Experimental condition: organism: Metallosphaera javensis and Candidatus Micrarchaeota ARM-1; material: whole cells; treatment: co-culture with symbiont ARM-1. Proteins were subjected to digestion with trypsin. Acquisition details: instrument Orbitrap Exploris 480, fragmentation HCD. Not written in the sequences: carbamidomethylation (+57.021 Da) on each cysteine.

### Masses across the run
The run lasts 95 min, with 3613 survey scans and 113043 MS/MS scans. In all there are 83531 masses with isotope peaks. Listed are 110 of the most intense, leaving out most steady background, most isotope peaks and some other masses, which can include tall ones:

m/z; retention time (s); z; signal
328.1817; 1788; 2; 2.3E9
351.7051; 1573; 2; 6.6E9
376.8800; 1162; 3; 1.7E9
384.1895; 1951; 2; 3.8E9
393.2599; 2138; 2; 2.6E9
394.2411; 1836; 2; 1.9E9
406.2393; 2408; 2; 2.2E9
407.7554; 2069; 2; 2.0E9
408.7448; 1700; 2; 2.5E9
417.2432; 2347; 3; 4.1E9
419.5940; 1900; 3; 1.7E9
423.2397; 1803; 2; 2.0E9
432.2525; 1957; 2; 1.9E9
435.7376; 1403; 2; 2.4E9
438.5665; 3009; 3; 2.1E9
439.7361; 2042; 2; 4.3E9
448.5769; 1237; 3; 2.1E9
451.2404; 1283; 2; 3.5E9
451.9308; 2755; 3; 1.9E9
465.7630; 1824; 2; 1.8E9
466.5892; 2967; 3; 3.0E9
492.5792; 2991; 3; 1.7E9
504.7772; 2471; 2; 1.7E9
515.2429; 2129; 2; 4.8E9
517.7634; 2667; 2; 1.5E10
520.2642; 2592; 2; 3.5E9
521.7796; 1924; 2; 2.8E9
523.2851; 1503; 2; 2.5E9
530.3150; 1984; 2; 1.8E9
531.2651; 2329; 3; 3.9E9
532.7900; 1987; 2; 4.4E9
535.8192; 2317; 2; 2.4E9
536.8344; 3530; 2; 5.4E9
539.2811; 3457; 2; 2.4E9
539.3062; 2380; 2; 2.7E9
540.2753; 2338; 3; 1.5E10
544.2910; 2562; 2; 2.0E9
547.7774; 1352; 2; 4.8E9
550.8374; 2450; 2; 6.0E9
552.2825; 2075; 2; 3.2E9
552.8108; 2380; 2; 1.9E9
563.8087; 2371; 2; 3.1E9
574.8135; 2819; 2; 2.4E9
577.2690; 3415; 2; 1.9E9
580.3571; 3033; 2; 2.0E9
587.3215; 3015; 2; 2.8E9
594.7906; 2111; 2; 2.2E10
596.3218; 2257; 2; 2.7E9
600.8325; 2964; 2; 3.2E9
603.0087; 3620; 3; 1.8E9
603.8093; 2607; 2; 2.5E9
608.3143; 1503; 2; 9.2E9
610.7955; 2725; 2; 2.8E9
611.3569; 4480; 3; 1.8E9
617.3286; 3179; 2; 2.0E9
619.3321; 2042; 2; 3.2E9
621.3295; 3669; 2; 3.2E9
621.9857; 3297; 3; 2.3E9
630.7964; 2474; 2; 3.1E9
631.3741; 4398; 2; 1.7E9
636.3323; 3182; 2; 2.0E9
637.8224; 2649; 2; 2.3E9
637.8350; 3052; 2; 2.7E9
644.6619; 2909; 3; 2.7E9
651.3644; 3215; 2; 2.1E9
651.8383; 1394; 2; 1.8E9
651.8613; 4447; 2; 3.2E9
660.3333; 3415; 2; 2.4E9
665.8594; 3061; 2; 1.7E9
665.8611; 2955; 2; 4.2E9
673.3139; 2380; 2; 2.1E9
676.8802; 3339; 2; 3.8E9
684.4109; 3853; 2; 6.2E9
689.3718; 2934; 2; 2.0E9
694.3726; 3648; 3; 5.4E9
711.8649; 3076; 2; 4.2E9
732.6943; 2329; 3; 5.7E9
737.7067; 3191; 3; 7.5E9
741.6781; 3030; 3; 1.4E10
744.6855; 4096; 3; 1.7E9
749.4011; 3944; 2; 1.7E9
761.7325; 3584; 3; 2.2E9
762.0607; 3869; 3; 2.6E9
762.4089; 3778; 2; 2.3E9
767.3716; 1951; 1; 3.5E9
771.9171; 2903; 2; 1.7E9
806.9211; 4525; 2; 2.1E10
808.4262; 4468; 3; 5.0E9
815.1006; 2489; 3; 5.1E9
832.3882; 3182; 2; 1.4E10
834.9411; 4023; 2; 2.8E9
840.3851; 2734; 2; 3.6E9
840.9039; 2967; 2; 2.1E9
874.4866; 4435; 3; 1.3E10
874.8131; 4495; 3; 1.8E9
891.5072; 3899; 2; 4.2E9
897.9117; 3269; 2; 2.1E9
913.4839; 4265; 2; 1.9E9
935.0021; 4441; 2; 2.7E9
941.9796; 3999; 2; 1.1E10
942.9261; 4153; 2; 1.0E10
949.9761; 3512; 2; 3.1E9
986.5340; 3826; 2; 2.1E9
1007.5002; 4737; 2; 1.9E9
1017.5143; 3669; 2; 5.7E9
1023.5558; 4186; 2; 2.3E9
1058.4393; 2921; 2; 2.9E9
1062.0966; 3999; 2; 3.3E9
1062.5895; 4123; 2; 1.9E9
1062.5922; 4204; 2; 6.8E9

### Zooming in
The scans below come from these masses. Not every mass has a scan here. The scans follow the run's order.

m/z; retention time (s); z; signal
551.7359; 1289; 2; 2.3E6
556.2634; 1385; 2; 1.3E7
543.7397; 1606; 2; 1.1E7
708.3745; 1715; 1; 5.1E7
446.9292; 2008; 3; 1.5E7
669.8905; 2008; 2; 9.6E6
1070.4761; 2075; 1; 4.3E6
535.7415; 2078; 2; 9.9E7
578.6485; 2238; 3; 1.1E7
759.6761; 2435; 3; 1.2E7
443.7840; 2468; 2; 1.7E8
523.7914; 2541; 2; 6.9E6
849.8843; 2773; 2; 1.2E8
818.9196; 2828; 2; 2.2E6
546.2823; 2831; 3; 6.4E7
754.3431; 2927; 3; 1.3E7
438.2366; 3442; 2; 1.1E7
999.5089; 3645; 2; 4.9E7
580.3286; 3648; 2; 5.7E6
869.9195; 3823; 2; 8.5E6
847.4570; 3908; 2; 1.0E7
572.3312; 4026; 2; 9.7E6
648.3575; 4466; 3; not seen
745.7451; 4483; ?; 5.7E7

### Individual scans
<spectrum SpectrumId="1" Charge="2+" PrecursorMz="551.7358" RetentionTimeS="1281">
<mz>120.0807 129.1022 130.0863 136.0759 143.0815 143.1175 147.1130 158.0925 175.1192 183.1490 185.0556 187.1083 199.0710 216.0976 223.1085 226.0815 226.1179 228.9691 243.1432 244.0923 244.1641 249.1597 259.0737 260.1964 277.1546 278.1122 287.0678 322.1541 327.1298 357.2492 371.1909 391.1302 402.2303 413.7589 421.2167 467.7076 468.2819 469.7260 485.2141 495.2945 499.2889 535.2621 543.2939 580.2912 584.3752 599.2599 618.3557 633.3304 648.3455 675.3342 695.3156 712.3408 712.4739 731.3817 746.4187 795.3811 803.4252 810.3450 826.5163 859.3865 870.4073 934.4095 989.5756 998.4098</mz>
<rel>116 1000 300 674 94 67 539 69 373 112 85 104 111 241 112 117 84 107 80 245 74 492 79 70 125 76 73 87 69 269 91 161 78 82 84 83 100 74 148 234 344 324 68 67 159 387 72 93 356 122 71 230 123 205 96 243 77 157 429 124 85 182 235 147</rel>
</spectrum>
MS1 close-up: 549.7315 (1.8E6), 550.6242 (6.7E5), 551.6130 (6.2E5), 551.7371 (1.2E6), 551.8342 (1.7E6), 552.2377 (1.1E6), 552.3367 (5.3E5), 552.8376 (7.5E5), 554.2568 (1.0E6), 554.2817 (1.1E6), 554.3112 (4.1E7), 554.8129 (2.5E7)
Proposed sequence: NEM(ox)INYM(ox)R, near certain, 99%
Ion assignments: 136.0759 -> imm(Y); 599.2599 -> y4; 175.1192 -> y1; 648.3455 -> y5-CH4SO; 535.2621 -> y4-CH4SO; 244.0923 -> b2; 795.3811 -> y6-CH4SO; 216.0976 -> a2; 712.3408 -> y5; 391.1302 -> b3; 485.2141 -> y3; 859.3865 -> y6; 226.0815 -> b2-H2O; 322.1541 -> y2; 421.2167 -> y3-CH4SO; 695.3156 -> y5-NH3; 158.0925 -> y1-NH3; 327.1298 -> b3-CH4SO

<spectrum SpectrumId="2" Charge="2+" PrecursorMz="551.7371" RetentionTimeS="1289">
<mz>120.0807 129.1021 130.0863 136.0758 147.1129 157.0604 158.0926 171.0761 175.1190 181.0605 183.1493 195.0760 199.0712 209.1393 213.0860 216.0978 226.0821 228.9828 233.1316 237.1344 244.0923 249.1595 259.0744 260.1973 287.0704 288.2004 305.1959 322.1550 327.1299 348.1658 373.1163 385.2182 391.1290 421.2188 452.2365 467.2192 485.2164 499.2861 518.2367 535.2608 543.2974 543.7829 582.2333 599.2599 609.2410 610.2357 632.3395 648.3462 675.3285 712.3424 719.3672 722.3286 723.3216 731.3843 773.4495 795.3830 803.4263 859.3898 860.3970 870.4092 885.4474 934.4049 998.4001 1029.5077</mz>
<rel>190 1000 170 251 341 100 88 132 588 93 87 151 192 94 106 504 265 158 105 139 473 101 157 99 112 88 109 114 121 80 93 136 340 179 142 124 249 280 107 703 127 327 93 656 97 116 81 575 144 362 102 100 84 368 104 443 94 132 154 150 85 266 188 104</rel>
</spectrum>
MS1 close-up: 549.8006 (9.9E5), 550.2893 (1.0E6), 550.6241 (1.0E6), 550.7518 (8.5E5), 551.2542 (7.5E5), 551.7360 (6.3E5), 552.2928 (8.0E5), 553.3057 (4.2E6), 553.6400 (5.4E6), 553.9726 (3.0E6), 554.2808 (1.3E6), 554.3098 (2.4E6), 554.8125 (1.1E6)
Same precursor as scan 1 and at about the same time. Recurring here: scan 1's b2, b3, y1, y2, y3, y4, y5 and y6.
Proposed sequence: NEM(ox)INYM(ox)R, near certain, 99%
Ion assignments: 535.2608 -> y4-CH4SO; 599.2599 -> y4; 175.1190 -> y1; 648.3462 -> y5-CH4SO; 216.0978 -> a2; 244.0923 -> b2; 795.3830 -> y6-CH4SO; 712.3424 -> y5; 391.1290 -> b3; 226.0821 -> b2-H2O; 136.0758 -> imm(Y); 485.2164 -> y3; 421.2188 -> y3-CH4SO; 859.3898 -> y6; 327.1299 -> b3-CH4SO; 322.1550 -> y2; 582.2333 -> y4-NH3; 373.1163 -> b3-H2O; 158.0926 -> y1-NH3; 348.1658 -> y5-NH3 2+

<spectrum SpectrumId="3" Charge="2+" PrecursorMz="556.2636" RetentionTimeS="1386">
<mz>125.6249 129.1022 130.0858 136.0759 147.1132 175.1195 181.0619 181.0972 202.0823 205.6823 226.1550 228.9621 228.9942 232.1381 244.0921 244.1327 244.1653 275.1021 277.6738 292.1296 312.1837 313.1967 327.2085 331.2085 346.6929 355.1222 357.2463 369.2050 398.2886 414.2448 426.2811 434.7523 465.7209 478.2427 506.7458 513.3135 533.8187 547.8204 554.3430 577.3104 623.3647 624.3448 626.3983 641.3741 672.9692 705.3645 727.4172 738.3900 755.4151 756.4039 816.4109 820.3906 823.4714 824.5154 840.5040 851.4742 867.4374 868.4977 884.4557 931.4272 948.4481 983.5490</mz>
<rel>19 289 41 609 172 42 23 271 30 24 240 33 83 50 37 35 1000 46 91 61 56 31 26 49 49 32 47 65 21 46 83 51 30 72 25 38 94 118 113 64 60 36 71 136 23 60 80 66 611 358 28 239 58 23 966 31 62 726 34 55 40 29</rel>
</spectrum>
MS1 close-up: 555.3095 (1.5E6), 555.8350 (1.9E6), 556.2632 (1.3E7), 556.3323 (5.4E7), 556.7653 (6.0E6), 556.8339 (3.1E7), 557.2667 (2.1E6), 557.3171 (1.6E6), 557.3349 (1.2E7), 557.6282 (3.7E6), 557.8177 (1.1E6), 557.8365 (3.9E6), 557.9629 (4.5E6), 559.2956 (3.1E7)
Proposed sequence: YQDQVM(ox)VGR, near certain, 99%
Ion assignments: 136.0759 -> imm(Y); 820.3906 -> y7; 641.3741 -> y6-CH4SO; 478.2427 -> y4; 577.3104 -> y5; 292.1296 -> b2; 705.3645 -> y6; 931.4272 -> y8-NH3; 232.1381 -> y2; 331.2085 -> y3; 275.1021 -> b2-NH3; 414.2448 -> y4-CH4SO; 175.1195 -> y1; 948.4481 -> y8; 513.3135 -> y5-CH4SO; 884.4557 -> y8-CH4SO; 313.1967 -> y3-H2O; 465.7209 -> y8-H2O 2+

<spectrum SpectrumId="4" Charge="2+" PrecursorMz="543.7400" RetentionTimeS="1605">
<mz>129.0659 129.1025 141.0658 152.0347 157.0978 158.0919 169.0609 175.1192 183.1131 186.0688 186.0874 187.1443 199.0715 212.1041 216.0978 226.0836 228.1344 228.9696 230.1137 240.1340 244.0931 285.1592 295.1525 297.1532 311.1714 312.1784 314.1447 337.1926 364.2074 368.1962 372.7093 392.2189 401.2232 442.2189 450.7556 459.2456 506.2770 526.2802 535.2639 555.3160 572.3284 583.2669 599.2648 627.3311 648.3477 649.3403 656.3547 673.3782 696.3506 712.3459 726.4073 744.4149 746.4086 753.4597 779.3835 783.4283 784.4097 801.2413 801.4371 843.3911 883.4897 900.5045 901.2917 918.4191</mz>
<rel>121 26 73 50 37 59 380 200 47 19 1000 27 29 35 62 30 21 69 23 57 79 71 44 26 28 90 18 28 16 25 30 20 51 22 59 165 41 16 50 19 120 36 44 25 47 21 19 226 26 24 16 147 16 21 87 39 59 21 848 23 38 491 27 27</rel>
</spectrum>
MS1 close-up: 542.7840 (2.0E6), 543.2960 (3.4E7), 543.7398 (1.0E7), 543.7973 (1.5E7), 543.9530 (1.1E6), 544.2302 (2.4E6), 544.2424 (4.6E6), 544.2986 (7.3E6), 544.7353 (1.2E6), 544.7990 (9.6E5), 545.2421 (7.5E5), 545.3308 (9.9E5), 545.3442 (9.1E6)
Against scan 1, this peptide measures about 15.99 Da lighter. The peaks in common include that scan's b2 and y1. Moved by the same mass: that scan's y4 to 583.2669, y5 to 696.3506, y6 to 843.3911.
Proposed sequence: NEM(ox)INYMR, toss-up, 60%; else NEMINYM(ox)R, long shot, 30%
Ion assignments, assuming the first: 175.1192 -> y1; 779.3835 -> y6-CH4SO; 244.0931 -> b2; 216.0978 -> a2; 158.0919 -> y1-NH3; 583.2669 -> y4; 226.0836 -> b2-H2O; 696.3506 -> y5; 843.3911 -> y6

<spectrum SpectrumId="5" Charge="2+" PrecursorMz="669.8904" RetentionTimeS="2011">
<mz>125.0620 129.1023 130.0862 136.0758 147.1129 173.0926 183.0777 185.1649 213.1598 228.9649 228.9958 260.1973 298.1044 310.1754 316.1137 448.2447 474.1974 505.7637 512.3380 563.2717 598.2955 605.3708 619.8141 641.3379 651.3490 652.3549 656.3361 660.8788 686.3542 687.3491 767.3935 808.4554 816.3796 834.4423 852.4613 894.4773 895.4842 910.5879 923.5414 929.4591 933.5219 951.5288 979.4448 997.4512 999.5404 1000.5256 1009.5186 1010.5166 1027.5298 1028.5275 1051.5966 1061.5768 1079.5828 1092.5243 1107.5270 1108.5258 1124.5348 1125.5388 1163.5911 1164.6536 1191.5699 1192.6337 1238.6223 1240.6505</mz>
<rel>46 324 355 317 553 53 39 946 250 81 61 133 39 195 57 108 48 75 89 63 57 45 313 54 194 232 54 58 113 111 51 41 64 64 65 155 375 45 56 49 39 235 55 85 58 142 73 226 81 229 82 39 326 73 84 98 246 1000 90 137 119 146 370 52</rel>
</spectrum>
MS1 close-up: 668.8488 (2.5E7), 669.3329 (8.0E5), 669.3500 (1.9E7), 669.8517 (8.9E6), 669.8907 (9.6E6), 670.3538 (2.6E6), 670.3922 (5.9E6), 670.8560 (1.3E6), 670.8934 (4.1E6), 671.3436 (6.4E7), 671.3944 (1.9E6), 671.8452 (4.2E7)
Proposed sequence: EADLARPVVQIK, near certain, 99%
Ion assignments: 147.1129 -> y1; 130.0862 -> y1-NH3; 1079.5828 -> b10; 129.1023 -> y1-H2O; 951.5288 -> b9; 260.1973 -> y2; 512.3380 -> y9 2+; 1051.5966 -> a10; 852.4613 -> b8; 834.4423 -> b8-H2O; 660.8788 -> parent-H2O 2+; 316.1137 -> b3; 656.3361 -> b6; 173.0926 -> a2; 910.5879 -> y8; 605.3708 -> y11 2+; 298.1044 -> b3-H2O; 933.5219 -> b9-H2O; 1061.5768 -> b10-H2O; 183.0777 -> b2-H2O

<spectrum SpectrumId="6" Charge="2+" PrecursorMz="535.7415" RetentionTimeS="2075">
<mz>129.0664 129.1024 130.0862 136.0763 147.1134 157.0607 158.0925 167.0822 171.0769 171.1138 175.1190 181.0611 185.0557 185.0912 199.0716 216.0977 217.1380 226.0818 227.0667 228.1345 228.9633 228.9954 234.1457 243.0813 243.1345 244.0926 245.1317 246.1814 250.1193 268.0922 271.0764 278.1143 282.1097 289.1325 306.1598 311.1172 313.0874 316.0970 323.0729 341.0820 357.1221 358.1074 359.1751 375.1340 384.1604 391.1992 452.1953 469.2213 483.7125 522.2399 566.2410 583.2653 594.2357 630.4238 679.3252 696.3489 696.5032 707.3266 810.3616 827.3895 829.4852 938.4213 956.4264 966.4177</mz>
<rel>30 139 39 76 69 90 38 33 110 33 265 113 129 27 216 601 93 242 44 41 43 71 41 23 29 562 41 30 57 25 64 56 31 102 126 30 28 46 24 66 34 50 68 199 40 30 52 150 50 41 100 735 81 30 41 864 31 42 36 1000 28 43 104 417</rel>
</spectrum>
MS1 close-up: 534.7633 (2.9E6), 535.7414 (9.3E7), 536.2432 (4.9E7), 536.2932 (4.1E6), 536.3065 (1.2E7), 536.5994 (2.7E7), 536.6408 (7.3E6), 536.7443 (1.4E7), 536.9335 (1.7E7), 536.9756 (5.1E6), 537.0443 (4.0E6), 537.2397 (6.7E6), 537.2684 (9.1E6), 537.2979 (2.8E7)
Against scan 1, the neutral mass is about 31.99 Da lighter. Recurring here: that scan's b2 and y1. Moved by the same mass: scan 1's y6 to 827.3895.
Proposed sequence: NEMINYMR, near certain, 99%
Ion assignments: 827.3895 -> y6; 696.3489 -> y5; 583.2653 -> y4; 216.0977 -> a2; 244.0926 -> b2; 175.1190 -> y1; 226.0818 -> b2-H2O; 375.1340 -> b3; 469.2213 -> y3; 306.1598 -> y2; 956.4264 -> y7; 289.1325 -> y2-NH3; 566.2410 -> y4-NH3; 217.1380 -> internal-MI-CO; 136.0763 -> imm(Y); 359.1751 -> internal-MIN; 250.1193 -> internal-NY-CO; 278.1143 -> internal-NY; 452.1953 -> y3-NH3; 358.1074 -> b3-NH3; 227.0667 -> b2-NH3; 938.4213 -> y7-H2O; 522.2399 -> internal-MINY; 228.1345 -> internal-IN; 245.1317 -> internal-MI; 679.3252 -> y5-NH3; 158.0925 -> y1-NH3; 810.3616 -> y6-NH3; 357.1221 -> b3-H2O; 391.1992 -> internal-INY

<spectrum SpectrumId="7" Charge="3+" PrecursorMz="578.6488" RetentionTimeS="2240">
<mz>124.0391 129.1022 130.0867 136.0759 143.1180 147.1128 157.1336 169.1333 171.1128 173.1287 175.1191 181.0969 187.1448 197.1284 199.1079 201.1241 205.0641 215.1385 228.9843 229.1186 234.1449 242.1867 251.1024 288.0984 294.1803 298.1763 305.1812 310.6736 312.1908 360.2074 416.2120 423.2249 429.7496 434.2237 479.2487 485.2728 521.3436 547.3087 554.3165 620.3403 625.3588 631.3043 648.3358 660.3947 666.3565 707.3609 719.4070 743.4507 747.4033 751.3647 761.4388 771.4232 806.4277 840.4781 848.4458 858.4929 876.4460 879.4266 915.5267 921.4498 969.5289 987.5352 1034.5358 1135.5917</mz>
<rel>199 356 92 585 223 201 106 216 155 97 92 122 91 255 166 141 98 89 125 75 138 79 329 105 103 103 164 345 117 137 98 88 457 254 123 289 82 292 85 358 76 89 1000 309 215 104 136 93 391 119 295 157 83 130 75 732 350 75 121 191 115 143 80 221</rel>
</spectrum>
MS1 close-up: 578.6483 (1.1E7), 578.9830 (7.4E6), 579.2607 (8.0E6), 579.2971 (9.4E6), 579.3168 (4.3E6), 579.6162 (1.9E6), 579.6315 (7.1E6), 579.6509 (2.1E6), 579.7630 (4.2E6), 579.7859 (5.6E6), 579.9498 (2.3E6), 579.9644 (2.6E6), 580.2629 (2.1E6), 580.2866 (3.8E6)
Proposed sequence: LKENYVEPTLIEASK, near certain, 99%
Ion assignments: 648.3358 -> b5; 858.4929 -> y8; 136.0759 -> imm(Y); 429.7496 -> y8 2+; 747.4033 -> b6; 620.3403 -> a5; 129.1022 -> y1-H2O; 876.4460 -> b7; 660.3947 -> y6; 761.4388 -> y7; 547.3087 -> y5; 485.2728 -> b4; 197.1284 -> internal-TL-H2O; 434.2237 -> y4; 147.1128 -> y1; 199.1079 -> internal-PT; 305.1812 -> y3; 171.1128 -> internal-PT-CO; 987.5352 -> y9; 201.1241 -> internal-VE-CO; 234.1449 -> y2; 719.4070 -> a6; 840.4781 -> y8-H2O; 181.0969 -> internal-PT-H2O; 312.1908 -> internal-PTL; 969.5289 -> y9-H2O; 294.1803 -> internal-PTL-H2O; 416.2120 -> y4-H2O; 130.0867 -> y1-NH3; 187.1448 -> internal-TL-CO; 215.1385 -> internal-TL; 631.3043 -> b5-NH3; 554.3165 -> internal-PTLIE; 242.1867 -> b2; 625.3588 -> internal-PTLIEA; 848.4458 -> a7; 229.1186 -> internal-VE

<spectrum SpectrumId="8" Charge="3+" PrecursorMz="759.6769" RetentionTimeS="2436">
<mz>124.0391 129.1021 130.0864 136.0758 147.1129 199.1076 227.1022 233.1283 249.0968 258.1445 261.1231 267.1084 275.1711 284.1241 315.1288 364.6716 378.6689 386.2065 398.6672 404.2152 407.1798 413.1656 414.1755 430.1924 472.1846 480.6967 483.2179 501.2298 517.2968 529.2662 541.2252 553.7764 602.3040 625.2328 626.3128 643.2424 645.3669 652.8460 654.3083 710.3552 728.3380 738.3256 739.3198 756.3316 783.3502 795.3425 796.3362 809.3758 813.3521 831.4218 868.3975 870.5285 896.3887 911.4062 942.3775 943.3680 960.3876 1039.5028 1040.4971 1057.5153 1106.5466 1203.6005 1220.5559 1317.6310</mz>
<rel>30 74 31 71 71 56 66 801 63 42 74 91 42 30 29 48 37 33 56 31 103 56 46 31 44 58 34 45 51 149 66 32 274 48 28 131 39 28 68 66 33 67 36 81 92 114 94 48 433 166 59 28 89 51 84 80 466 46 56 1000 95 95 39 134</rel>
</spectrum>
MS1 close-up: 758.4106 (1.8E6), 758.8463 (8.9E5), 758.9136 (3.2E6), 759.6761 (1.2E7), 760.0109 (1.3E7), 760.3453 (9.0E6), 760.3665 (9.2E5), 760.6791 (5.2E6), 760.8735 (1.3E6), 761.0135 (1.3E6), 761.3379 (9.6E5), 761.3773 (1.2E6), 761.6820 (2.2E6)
Proposed sequence: EHFDNLGM(ox)PYPEGEQLEQK, near certain, 99%
Ion assignments: 1057.5153 -> y9; 233.1283 -> internal-PY-CO; 960.3876 -> b8; 813.3521 -> b7; 831.4218 -> y7; 529.2662 -> y9 2+; 1317.6310 -> y11; 643.2424 -> b5; 795.3425 -> b7-H2O; 407.1798 -> b7 2+; 267.1084 -> b2; 896.3887 -> b8-CH4SO; 942.3775 -> b8-H2O; 756.3316 -> b6; 943.3680 -> b8-NH3; 129.1021 -> y1-H2O; 261.1231 -> internal-PY; 136.0758 -> imm(Y); 147.1129 -> y1; 654.3083 -> internal-PEGEQL; 738.3256 -> b6-H2O; 541.2252 -> internal-PEGEQ; 227.1022 -> internal-PE; 249.0968 -> b2-H2O; 480.6967 -> b8 2+; 199.1076 -> internal-PE-CO; 413.1656 -> internal-PEGE; 1040.4971 -> y9-NH3; 398.6672 -> b7-NH3 2+; 517.2968 -> y4; 625.2328 -> b5-H2O; 809.3758 -> y14-NH3 2+; 1039.5028 -> y9-H2O; 414.1755 -> b3; 472.1846 -> b8-NH3 2+; 258.1445 -> y2-NH3; 275.1711 -> y2; 378.6689 -> b6 2+; 728.3380 -> a6; 386.2065 -> y3-H2O; 130.0864 -> y1-NH3; 404.2152 -> y3; 284.1241 -> internal-PEG; 315.1288 -> internal-GEQ

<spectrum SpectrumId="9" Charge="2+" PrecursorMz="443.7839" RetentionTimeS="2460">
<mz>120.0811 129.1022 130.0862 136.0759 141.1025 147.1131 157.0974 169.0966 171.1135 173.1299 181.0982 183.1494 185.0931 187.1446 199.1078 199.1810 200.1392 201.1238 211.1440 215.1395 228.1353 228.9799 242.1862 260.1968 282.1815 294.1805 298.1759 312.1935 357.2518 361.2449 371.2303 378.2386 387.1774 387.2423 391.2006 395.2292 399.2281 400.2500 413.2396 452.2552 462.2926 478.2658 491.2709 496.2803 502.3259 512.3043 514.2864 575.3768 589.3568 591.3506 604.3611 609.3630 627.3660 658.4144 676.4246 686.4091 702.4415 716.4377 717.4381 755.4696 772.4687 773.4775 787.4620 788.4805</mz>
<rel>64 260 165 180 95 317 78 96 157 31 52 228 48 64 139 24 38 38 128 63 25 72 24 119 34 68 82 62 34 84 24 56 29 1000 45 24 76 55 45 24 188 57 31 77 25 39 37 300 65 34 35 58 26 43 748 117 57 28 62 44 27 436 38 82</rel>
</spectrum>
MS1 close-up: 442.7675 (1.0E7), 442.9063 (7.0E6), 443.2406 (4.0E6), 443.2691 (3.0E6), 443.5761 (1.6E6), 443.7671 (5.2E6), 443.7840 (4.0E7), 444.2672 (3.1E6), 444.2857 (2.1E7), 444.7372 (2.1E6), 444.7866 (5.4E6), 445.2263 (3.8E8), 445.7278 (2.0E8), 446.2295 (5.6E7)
Proposed sequence: LPTLTTLK, near certain, 99%
Ion assignments: 387.2423 -> y7 2+; 676.4246 -> y6; 773.4775 -> y7; 147.1131 -> y1; 575.3768 -> y5; 129.1022 -> y1-H2O; 183.1494 -> a2; 462.2926 -> y4; 130.0862 -> y1-NH3; 171.1135 -> internal-PT-CO; 199.1078 -> internal-PT; 211.1440 -> b2; 260.1968 -> y2; 361.2449 -> y3; 294.1805 -> b3-H2O; 187.1446 -> internal-TL-CO; 215.1395 -> internal-TL; 312.1935 -> b3; 609.3630 -> b6-H2O; 378.2386 -> y7-H2O 2+; 181.0982 -> internal-PT-H2O; 413.2396 -> internal-PTLT; 755.4696 -> y7-H2O; 658.4144 -> y6-H2O; 514.2864 -> internal-PTLTT; 627.3660 -> b6; 242.1862 -> y2-H2O

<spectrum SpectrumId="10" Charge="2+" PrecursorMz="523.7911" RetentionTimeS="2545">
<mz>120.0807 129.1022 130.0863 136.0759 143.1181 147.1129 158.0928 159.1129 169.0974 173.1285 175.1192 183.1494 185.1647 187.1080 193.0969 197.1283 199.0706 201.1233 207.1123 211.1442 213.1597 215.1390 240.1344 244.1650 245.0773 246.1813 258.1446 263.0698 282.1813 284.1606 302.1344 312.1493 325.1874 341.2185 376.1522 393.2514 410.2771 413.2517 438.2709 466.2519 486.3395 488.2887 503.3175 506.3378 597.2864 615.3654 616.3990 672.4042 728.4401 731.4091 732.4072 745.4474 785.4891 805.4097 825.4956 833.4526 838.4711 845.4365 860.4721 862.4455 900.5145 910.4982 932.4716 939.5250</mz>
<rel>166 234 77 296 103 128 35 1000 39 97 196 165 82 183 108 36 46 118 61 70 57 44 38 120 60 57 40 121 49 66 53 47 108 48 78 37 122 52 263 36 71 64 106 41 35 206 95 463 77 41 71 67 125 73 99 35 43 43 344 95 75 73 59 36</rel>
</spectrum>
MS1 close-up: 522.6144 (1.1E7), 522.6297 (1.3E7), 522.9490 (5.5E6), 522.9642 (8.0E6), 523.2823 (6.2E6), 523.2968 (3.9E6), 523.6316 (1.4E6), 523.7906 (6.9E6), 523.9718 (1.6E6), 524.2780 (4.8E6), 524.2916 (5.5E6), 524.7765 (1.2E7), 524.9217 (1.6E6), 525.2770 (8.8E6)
Proposed sequence: SVDEIGSLVK, near certain, 99%
Ion assignments: 159.1129 -> a2; 860.4721 -> y8; 129.1022 -> y1-H2O; 187.1080 -> b2; 147.1129 -> y1; 503.3175 -> y5; 616.3990 -> y6; 130.0863 -> y1-NH3; 745.4474 -> y7; 246.1813 -> y2; 302.1344 -> b3; 258.1446 -> internal-IGS; 169.0974 -> b2-H2O; 240.1344 -> internal-IGS-H2O

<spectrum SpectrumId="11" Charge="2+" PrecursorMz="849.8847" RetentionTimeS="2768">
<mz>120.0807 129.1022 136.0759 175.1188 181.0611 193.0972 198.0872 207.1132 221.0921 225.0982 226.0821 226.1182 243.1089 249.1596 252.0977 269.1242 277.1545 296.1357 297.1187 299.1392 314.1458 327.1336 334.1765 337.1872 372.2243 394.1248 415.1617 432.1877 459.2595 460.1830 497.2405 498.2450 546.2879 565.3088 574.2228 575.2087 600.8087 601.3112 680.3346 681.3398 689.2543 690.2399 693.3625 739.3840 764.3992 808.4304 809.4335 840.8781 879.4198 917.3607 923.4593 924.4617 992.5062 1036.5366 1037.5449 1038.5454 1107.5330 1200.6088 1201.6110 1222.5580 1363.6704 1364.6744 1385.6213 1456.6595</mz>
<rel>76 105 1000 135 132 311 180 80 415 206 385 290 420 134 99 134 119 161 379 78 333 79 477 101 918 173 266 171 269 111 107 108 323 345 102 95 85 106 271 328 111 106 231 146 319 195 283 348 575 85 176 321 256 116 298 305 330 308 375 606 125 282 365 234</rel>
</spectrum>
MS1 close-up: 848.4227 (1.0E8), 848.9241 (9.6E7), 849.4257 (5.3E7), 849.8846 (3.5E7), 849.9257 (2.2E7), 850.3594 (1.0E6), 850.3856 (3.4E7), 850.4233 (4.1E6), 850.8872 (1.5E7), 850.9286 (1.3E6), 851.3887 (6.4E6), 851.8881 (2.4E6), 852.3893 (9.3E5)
Proposed sequence: QNAYDDIDAFSSPQK, near certain, 99%
Ion assignments: 136.0759 -> imm(Y); 372.2243 -> y3; 1222.5580 -> y11; 879.4198 -> y8; 243.1089 -> b2; 226.0821 -> b2-NH3; 297.1187 -> b3-NH3; 1385.6213 -> y12; 840.8781 -> parent-H2O 2+; 314.1458 -> b3; 1107.5330 -> y10; 546.2879 -> y5; 764.3992 -> y7; 226.1182 -> internal-PQ; 459.2595 -> y4; 992.5062 -> y9; 1456.6595 -> y13; 693.3625 -> y6; 225.0982 -> b2-H2O; 394.1248 -> internal-YDD; 296.1357 -> b3-H2O; 460.1830 -> b4-NH3; 689.2543 -> b6-H2O; 690.2399 -> b6-NH3; 129.1022 -> y1-H2O; 574.2228 -> b5-H2O; 575.2087 -> b5-NH3; 917.3607 -> b8-H2O; 120.0807 -> imm(F)

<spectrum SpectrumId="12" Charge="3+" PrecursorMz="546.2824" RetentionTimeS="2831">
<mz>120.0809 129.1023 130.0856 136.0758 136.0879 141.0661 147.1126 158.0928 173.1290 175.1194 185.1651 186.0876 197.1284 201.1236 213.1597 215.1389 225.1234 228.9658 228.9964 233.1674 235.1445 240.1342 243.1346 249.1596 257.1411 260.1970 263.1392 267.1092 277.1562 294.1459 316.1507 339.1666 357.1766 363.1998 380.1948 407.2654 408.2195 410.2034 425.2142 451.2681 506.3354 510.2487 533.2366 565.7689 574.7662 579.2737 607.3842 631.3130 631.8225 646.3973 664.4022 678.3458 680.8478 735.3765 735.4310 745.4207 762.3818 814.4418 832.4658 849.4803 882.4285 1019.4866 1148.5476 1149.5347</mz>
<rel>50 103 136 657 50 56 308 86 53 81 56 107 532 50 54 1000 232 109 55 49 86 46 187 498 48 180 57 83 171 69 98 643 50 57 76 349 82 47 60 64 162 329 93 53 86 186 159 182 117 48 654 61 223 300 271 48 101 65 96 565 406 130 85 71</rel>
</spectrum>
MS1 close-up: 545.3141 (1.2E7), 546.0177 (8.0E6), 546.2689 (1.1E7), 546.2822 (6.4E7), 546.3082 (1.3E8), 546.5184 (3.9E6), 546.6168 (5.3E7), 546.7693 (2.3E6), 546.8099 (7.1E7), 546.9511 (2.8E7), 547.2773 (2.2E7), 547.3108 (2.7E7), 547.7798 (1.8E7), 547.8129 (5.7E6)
Proposed sequence: LYVLEHFGVSESTR, near certain, 99%
Ion assignments: 136.0758 -> imm(Y); 249.1596 -> a2; 882.4285 -> y8; 510.2487 -> y9 2+; 735.3765 -> y7; 680.8478 -> y12 2+; 579.2737 -> y5; 631.3130 -> y11 2+; 277.1562 -> b2; 1019.4866 -> y9; 762.3818 -> y13 2+; 316.1507 -> internal-VSE; 574.7662 -> y10 2+; 158.0928 -> y1-NH3; 1148.5476 -> y10; 175.1194 -> y1; 380.1948 -> internal-LEH; 678.3458 -> y6; 363.1998 -> y3; 565.7689 -> y10-H2O 2+; 120.0809 -> imm(F)

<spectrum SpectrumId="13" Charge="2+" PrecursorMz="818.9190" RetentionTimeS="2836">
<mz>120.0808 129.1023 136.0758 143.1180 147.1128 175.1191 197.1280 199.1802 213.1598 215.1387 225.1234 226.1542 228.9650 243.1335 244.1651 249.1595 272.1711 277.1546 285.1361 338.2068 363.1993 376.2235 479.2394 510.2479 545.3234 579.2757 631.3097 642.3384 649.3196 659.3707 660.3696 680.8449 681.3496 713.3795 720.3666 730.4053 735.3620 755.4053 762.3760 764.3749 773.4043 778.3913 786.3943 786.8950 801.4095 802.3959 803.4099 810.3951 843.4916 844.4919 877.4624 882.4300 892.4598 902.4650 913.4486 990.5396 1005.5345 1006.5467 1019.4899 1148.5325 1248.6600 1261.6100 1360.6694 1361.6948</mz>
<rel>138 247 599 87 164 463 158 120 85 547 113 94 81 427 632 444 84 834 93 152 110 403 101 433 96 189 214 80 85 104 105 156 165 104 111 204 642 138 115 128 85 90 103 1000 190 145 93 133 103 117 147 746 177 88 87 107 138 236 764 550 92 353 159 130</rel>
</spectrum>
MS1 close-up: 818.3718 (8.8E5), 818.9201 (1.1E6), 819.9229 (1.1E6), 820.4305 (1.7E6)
Same neutral mass as scan 12, in a different charge state and at about the same time. Shared peaks include that scan's y7, y8, y9, y9 2+, y10, y11 2+, y12 2+ and y13 2+.
Proposed sequence: LYVLEHFGVSESTR, near certain, 99%
Ion assignments: 277.1546 -> b2; 1019.4899 -> y9; 882.4300 -> y8; 735.3620 -> y7; 136.0758 -> imm(Y); 1148.5325 -> y10; 215.1387 -> internal-LE-CO; 175.1191 -> y1; 249.1595 -> a2; 510.2479 -> y9 2+; 243.1335 -> internal-LE; 376.2235 -> b3; 1261.6100 -> y11; 631.3097 -> y11 2+; 579.2757 -> y5; 681.3496 -> b12 2+; 1360.6694 -> y12; 680.8449 -> y12 2+; 120.0808 -> imm(F); 755.4053 -> b6; 810.3951 -> parent-NH3 2+; 762.3760 -> y13 2+; 225.1234 -> internal-LE-H2O; 363.1993 -> y3; 285.1361 -> internal-HF; 902.4650 -> b7; 213.1598 -> internal-VL

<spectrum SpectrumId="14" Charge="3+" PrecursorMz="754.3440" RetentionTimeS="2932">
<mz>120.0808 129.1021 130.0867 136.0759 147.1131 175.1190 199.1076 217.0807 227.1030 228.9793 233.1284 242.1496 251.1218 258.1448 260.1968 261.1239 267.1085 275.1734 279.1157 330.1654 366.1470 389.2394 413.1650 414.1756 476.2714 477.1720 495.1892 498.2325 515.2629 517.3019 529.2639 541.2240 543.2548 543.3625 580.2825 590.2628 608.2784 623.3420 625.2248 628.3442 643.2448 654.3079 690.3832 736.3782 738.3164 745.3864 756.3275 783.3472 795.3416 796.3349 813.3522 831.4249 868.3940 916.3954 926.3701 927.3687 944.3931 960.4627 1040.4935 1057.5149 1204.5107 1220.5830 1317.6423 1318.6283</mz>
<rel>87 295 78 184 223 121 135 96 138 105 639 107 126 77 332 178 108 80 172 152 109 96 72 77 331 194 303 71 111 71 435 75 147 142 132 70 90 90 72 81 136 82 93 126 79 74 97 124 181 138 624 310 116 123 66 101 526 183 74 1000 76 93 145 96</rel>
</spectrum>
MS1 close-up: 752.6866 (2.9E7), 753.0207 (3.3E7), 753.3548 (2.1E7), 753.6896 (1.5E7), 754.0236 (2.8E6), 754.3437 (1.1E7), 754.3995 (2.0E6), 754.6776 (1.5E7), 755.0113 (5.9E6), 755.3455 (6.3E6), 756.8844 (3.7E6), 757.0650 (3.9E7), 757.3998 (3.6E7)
Against scan 8, this peptide measures about 16.00 Da lighter. The peaks in common include scan 8's b7, y1, y2, y4, y7, y9, y9 2+ and y11. Shifted by that mass: scan 8's b8 to 944.3931.
Proposed sequence: EHFDNLGMPYPEGEQLEQK, near certain, 99%
Ion assignments: 1057.5149 -> y9; 233.1284 -> internal-PY-CO; 813.3522 -> b7; 944.3931 -> b8; 529.2639 -> y9 2+; 831.4249 -> y7; 129.1021 -> y1-H2O; 147.1131 -> y1; 136.0759 -> imm(Y); 960.4627 -> y8; 795.3416 -> b7-H2O; 261.1239 -> internal-PY; 1317.6423 -> y11; 796.3349 -> b7-NH3; 227.1030 -> internal-PE; 643.2448 -> b5; 199.1076 -> internal-PE-CO; 916.3954 -> a8; 267.1085 -> b2; 242.1496 -> internal-QL; 927.3687 -> b8-NH3; 756.3275 -> b6; 1220.5830 -> y10; 120.0808 -> imm(F); 654.3079 -> internal-PEGEQL; 275.1734 -> y2; 738.3164 -> b6-H2O; 130.0867 -> y1-NH3; 258.1448 -> y2-NH3; 414.1756 -> b3; 1204.5107 -> b10; 541.2240 -> internal-PEGEQ; 1040.4935 -> y9-NH3; 625.2248 -> b5-H2O; 413.1650 -> internal-PEGE; 517.3019 -> y4; 926.3701 -> b8-H2O

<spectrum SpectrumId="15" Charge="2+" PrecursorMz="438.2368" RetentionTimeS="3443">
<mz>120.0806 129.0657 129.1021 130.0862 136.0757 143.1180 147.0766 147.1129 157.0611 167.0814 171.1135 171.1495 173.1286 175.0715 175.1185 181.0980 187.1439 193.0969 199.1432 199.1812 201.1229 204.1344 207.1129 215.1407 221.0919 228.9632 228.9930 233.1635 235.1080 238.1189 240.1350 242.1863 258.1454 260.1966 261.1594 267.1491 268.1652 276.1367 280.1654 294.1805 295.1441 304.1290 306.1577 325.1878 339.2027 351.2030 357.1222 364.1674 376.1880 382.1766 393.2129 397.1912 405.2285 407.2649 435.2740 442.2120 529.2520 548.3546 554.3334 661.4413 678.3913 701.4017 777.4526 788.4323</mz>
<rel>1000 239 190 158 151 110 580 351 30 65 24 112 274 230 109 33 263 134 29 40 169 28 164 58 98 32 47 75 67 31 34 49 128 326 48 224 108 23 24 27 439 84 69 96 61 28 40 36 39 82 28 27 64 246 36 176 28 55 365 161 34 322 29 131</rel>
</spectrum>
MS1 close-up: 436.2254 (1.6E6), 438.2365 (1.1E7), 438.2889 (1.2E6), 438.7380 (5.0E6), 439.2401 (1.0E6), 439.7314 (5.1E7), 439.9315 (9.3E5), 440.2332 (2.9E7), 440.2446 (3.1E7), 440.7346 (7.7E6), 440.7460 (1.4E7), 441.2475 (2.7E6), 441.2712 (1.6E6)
Proposed sequence: SSFFFLK, near certain, 99%
Ion assignments: 120.0806 -> imm(F); 147.0766 -> a2; 295.1441 -> internal-FF; 554.3334 -> y4; 147.1129 -> y1; 260.1966 -> y2; 701.4017 -> y5; 407.2649 -> y3; 175.0715 -> b2; 267.1491 -> internal-FF-CO; 129.1021 -> y1-H2O; 442.2120 -> internal-FFF; 207.1129 -> internal-SF-CO; 130.0862 -> y1-NH3; 788.4323 -> y6; 304.1290 -> b3-H2O; 382.1766 -> internal-SFF; 233.1635 -> internal-FL-CO; 235.1080 -> internal-SF; 242.1863 -> y2-H2O; 261.1594 -> internal-FL; 364.1674 -> internal-SFF-H2O; 157.0611 -> b2-H2O; 351.2030 -> y5 2+

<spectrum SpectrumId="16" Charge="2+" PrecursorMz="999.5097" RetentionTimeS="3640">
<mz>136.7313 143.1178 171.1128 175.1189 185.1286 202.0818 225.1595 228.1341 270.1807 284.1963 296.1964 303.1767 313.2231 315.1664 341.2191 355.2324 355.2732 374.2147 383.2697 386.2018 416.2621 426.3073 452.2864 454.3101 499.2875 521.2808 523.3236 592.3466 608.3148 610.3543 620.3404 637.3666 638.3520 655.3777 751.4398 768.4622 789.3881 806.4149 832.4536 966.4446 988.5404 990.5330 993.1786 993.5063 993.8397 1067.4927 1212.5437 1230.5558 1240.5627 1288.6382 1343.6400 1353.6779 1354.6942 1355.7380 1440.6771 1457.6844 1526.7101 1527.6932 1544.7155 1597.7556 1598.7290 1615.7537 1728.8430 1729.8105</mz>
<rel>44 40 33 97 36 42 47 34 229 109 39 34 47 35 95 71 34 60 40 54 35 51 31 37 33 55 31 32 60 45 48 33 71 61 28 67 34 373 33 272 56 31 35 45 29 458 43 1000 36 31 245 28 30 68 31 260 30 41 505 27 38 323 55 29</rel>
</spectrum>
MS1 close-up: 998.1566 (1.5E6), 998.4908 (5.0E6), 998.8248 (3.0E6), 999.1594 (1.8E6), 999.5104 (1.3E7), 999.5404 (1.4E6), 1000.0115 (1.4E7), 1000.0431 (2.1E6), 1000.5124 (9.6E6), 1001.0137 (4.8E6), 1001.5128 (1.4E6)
Proposed sequence: VGILASNIYTCPTSFAQR, near certain, 99%
Ion assignments: 1230.5558 -> y10; 1544.7155 -> y13; 1067.4927 -> y9; 806.4149 -> y7; 1615.7537 -> y14; 966.4446 -> y8; 1457.6844 -> y12; 1343.6400 -> y11; 270.1807 -> b3; 284.1963 -> internal-GIL; 175.1189 -> y1; 638.3520 -> b7-NH3; 355.2324 -> internal-GILA; 768.4622 -> b8; 655.3777 -> b7; 374.2147 -> y3; 608.3148 -> y5; 1728.8430 -> y15; 521.2808 -> y4; 386.2018 -> internal-LASN; 1212.5437 -> y10-H2O; 202.0818 -> internal-SN; 1527.6932 -> y13-NH3; 143.1178 -> internal-GI-CO; 1598.7290 -> y14-NH3; 185.1286 -> internal-LA; 315.1664 -> internal-SNI; 789.3881 -> y7-NH3; 303.1767 -> y2; 228.1341 -> internal-NI; 171.1128 -> internal-GI; 637.3666 -> b7-H2O; 523.3236 -> b6-H2O; 1526.7101 -> y13-H2O; 751.4398 -> b8-NH3; 1597.7556 -> y14-H2O

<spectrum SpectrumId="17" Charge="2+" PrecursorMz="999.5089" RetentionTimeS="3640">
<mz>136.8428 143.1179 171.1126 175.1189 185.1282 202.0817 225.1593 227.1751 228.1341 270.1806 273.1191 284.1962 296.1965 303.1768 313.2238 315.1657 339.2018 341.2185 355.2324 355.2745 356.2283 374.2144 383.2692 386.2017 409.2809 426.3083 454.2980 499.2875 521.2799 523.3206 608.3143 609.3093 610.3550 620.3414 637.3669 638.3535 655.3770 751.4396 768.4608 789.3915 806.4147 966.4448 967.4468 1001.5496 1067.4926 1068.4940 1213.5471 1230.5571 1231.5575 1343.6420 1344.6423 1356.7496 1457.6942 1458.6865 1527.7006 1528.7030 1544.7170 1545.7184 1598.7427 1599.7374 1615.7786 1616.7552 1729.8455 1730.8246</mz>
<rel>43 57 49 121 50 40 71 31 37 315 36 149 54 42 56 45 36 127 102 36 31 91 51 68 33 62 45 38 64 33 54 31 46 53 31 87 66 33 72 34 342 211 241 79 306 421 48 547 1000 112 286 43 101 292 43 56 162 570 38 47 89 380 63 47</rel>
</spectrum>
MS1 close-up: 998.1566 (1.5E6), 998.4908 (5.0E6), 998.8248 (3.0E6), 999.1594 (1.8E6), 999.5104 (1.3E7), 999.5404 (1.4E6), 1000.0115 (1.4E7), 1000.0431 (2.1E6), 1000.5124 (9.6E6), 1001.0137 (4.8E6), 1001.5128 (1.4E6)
The same precursor as scan 16 and at about the same time. Shared peaks include scan 16's y5, y7, y8, y9, y10, y11, y12 and y13.
Proposed sequence: VGILASNIYTCPTSFAQR, near certain, 99%
Ion assignments: 1230.5571 -> y10; 806.4147 -> y7; 270.1806 -> b3; 1067.4926 -> y9; 967.4468 -> y8 M+1; 966.4448 -> y8; 1544.7170 -> y13; 284.1962 -> internal-GIL; 175.1189 -> y1; 1343.6420 -> y11; 355.2324 -> internal-GILA; 1457.6942 -> y12; 374.2144 -> y3; 638.3535 -> b7-NH3; 768.4608 -> b8; 386.2017 -> internal-LASN; 655.3770 -> b7; 521.2799 -> y4; 426.3083 -> a5; 1528.7030 -> y13-NH3 M+1; 608.3143 -> y5; 383.2692 -> b4; 315.1657 -> internal-SNI; 454.2980 -> b5; 1527.7006 -> y13-NH3; 303.1768 -> y2; 273.1191 -> internal-ASN; 789.3915 -> y7-NH3; 523.3206 -> b6-H2O; 751.4396 -> b8-NH3; 637.3669 -> b7-H2O

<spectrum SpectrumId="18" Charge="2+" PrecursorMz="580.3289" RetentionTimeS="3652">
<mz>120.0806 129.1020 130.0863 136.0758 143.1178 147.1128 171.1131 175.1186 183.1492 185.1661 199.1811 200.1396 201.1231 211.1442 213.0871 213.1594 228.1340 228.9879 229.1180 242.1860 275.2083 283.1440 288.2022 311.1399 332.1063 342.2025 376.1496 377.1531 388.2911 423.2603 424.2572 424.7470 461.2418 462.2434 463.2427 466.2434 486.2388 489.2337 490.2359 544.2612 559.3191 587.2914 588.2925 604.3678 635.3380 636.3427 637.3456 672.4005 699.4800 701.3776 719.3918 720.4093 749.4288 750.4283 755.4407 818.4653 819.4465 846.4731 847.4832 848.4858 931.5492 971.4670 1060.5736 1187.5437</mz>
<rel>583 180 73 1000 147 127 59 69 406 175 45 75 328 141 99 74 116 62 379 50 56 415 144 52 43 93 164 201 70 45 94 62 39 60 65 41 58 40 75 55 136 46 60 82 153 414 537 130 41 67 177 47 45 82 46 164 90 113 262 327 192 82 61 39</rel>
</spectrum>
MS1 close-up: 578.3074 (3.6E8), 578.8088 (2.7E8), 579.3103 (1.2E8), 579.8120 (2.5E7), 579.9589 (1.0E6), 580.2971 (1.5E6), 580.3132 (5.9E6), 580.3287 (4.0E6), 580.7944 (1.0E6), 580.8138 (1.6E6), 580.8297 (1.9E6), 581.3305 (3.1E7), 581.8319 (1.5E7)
Proposed sequence: GLGLM(ox)IGVDLR, very likely, 90%
Ion assignments: 143.1178 -> a2; 288.2022 -> y2; 559.3191 -> y5; 672.4005 -> y6; 228.1340 -> b3; 424.2572 -> b5-CH4SO; 819.4465 -> y7; 200.1396 -> a3; 175.1186 -> y1; 171.1131 -> b2; 755.4407 -> y7-CH4SO

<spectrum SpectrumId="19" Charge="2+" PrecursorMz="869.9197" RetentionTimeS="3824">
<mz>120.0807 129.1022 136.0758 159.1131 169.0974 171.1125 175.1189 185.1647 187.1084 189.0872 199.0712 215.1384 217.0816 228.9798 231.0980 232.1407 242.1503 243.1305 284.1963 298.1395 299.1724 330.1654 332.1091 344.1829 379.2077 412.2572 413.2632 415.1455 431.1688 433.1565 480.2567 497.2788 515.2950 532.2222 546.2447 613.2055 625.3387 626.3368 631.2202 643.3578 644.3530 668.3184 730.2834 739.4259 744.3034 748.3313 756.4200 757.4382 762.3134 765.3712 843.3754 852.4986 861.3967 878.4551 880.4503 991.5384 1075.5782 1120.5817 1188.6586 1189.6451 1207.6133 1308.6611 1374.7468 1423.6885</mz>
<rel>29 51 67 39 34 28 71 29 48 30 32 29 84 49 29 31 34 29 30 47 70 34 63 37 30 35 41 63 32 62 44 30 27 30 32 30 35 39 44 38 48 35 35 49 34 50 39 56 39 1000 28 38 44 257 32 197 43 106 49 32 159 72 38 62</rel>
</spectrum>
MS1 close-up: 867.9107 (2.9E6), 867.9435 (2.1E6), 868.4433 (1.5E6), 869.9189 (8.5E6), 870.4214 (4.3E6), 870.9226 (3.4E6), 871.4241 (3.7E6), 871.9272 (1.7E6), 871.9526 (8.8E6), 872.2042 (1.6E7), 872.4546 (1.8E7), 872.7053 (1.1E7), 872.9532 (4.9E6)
Proposed sequence: VSEDTSELLPGMTFGR, near certain, 99%
Ion assignments: 765.3712 -> y7; 878.4551 -> y8; 991.5384 -> y9; 1207.6133 -> y11; 1120.5817 -> y10; 217.0816 -> internal-SE; 1308.6611 -> y12; 175.1189 -> y1; 332.1091 -> internal-SED; 433.1565 -> internal-SEDT; 1423.6885 -> y13; 187.1084 -> b2; 298.1395 -> b3-H2O; 480.2567 -> y4; 159.1131 -> a2; 668.3184 -> y6; 730.2834 -> b7-H2O; 330.1654 -> internal-SEL; 169.0974 -> b2-H2O; 199.0712 -> internal-SE-H2O; 232.1407 -> y2; 379.2077 -> y3; 189.0872 -> internal-TS; 532.2222 -> b5; 120.0807 -> imm(F); 843.3754 -> b8-H2O

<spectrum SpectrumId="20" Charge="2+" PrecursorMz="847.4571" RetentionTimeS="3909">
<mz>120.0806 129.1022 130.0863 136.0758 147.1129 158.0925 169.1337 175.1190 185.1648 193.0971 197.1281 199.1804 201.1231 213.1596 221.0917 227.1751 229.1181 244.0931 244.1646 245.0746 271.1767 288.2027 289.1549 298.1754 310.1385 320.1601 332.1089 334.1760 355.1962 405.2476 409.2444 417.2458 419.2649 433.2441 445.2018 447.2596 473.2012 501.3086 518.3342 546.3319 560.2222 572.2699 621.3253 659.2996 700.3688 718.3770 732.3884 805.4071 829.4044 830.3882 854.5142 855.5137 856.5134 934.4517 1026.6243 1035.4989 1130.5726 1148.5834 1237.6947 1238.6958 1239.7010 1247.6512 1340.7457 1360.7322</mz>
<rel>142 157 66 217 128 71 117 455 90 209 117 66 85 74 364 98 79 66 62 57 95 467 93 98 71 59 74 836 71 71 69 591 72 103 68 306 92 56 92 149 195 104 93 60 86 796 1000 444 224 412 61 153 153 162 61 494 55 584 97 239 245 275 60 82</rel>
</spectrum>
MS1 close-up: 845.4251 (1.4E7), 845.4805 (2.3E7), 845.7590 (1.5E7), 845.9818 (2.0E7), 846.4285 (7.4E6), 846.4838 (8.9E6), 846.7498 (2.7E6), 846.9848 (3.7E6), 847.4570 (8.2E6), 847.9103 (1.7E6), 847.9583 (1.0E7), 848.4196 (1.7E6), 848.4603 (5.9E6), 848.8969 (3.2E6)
Proposed sequence: GYLLVITESPPDYVK, near certain, 99%
Ion assignments: 334.1760 -> b3; 718.3770 -> y6; 1148.5834 -> y10; 1035.4989 -> y9; 805.4071 -> y7; 221.0917 -> b2; 447.2596 -> b4; 1247.6512 -> y11; 136.0758 -> imm(Y); 193.0971 -> a2; 934.4517 -> y8; 129.1022 -> y1-H2O; 546.3319 -> b5; 147.1129 -> y1; 572.2699 -> internal-PPDYV; 227.1751 -> internal-LL; 621.3253 -> y5; 473.2012 -> internal-PPDY; 518.3342 -> a5; 185.1648 -> internal-LV-CO; 700.3688 -> y6-H2O; 1360.7322 -> y12; 213.1596 -> internal-LV; 419.2649 -> a4; 310.1385 -> internal-PPD; 409.2444 -> y3; 130.0863 -> y1-NH3; 199.1804 -> internal-LL-CO; 1130.5726 -> y10-H2O

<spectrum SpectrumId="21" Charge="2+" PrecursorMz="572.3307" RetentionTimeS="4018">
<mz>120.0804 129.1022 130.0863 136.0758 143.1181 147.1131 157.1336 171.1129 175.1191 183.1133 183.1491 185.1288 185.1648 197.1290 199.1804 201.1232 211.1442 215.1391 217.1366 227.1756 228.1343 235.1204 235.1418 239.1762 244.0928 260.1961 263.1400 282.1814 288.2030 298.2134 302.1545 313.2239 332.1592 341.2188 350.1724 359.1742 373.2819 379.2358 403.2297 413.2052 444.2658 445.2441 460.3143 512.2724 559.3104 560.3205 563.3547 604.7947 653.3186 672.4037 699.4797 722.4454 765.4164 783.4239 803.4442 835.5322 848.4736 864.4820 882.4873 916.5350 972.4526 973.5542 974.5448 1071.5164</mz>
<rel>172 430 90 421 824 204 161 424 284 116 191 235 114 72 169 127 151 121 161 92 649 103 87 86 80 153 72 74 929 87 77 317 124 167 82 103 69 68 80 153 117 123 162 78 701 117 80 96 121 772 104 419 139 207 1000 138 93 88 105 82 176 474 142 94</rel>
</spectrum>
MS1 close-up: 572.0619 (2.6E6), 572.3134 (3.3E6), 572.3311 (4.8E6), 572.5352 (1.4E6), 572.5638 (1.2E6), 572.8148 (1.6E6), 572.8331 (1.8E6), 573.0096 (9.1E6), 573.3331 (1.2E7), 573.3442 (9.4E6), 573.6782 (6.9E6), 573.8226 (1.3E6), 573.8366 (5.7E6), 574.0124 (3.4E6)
Relative to scan 18, this peptide measures about 16.00 Da lighter. Shared peaks include scan 18's b2, b3, y1, y2 and y6. Moved by the same mass: scan 18's y7 to 803.4442.
Proposed sequence: GLGLMIGVDLR, near certain, 99%
Ion assignments: 803.4442 -> y7; 288.2030 -> y2; 143.1181 -> a2; 672.4037 -> y6; 228.1343 -> b3; 973.5542 -> y9; 171.1129 -> b2; 313.2239 -> a4; 175.1191 -> y1; 341.2188 -> b4; 916.5350 -> y8; 403.2297 -> y3; 302.1545 -> internal-GLM

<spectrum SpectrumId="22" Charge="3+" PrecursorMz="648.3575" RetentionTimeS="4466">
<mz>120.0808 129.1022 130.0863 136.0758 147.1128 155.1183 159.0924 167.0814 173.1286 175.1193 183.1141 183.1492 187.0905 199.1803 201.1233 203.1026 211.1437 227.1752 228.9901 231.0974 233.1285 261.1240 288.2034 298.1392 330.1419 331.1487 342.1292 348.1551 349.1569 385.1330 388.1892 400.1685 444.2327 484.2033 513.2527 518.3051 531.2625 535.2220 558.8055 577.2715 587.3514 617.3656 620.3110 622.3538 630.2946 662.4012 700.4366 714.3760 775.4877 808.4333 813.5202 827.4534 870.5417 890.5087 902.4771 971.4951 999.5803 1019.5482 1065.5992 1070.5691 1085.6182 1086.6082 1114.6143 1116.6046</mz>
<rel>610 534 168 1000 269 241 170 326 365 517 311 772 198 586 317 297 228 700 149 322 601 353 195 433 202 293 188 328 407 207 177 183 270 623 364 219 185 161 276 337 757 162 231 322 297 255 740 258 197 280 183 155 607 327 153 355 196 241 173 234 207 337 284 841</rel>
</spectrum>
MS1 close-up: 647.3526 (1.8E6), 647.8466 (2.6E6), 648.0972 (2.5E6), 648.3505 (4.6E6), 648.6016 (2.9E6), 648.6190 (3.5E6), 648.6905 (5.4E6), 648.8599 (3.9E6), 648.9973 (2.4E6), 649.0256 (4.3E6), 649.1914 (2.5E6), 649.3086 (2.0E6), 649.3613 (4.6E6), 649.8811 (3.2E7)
Proposed sequence: unidentified

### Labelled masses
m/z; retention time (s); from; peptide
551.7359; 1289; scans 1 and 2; NEM(ox)INYM(ox)R
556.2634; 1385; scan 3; YQDQVM(ox)VGR
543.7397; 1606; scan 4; NEM(ox)INYMR (site uncertain)
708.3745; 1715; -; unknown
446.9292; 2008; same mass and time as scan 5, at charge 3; EADLARPVVQIK
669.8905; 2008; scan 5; EADLARPVVQIK
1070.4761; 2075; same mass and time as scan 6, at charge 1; NEMINYMR
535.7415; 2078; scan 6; NEMINYMR
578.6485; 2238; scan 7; LKENYVEPTLIEASK
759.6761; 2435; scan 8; EHFDNLGM(ox)PYPEGEQLEQK
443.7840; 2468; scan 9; LPTLTTLK
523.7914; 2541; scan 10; SVDEIGSLVK
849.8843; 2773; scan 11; QNAYDDIDAFSSPQK
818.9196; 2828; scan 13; LYVLEHFGVSESTR
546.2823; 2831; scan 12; LYVLEHFGVSESTR
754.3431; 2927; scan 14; EHFDNLGMPYPEGEQLEQK
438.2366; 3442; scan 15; SSFFFLK
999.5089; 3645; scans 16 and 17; VGILASNIYTCPTSFAQR
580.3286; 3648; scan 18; GLGLM(ox)IGVDLR
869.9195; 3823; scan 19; VSEDTSELLPGMTFGR
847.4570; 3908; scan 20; GYLLVITESPPDYVK
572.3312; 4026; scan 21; GLGLMIGVDLR
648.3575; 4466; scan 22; unknown
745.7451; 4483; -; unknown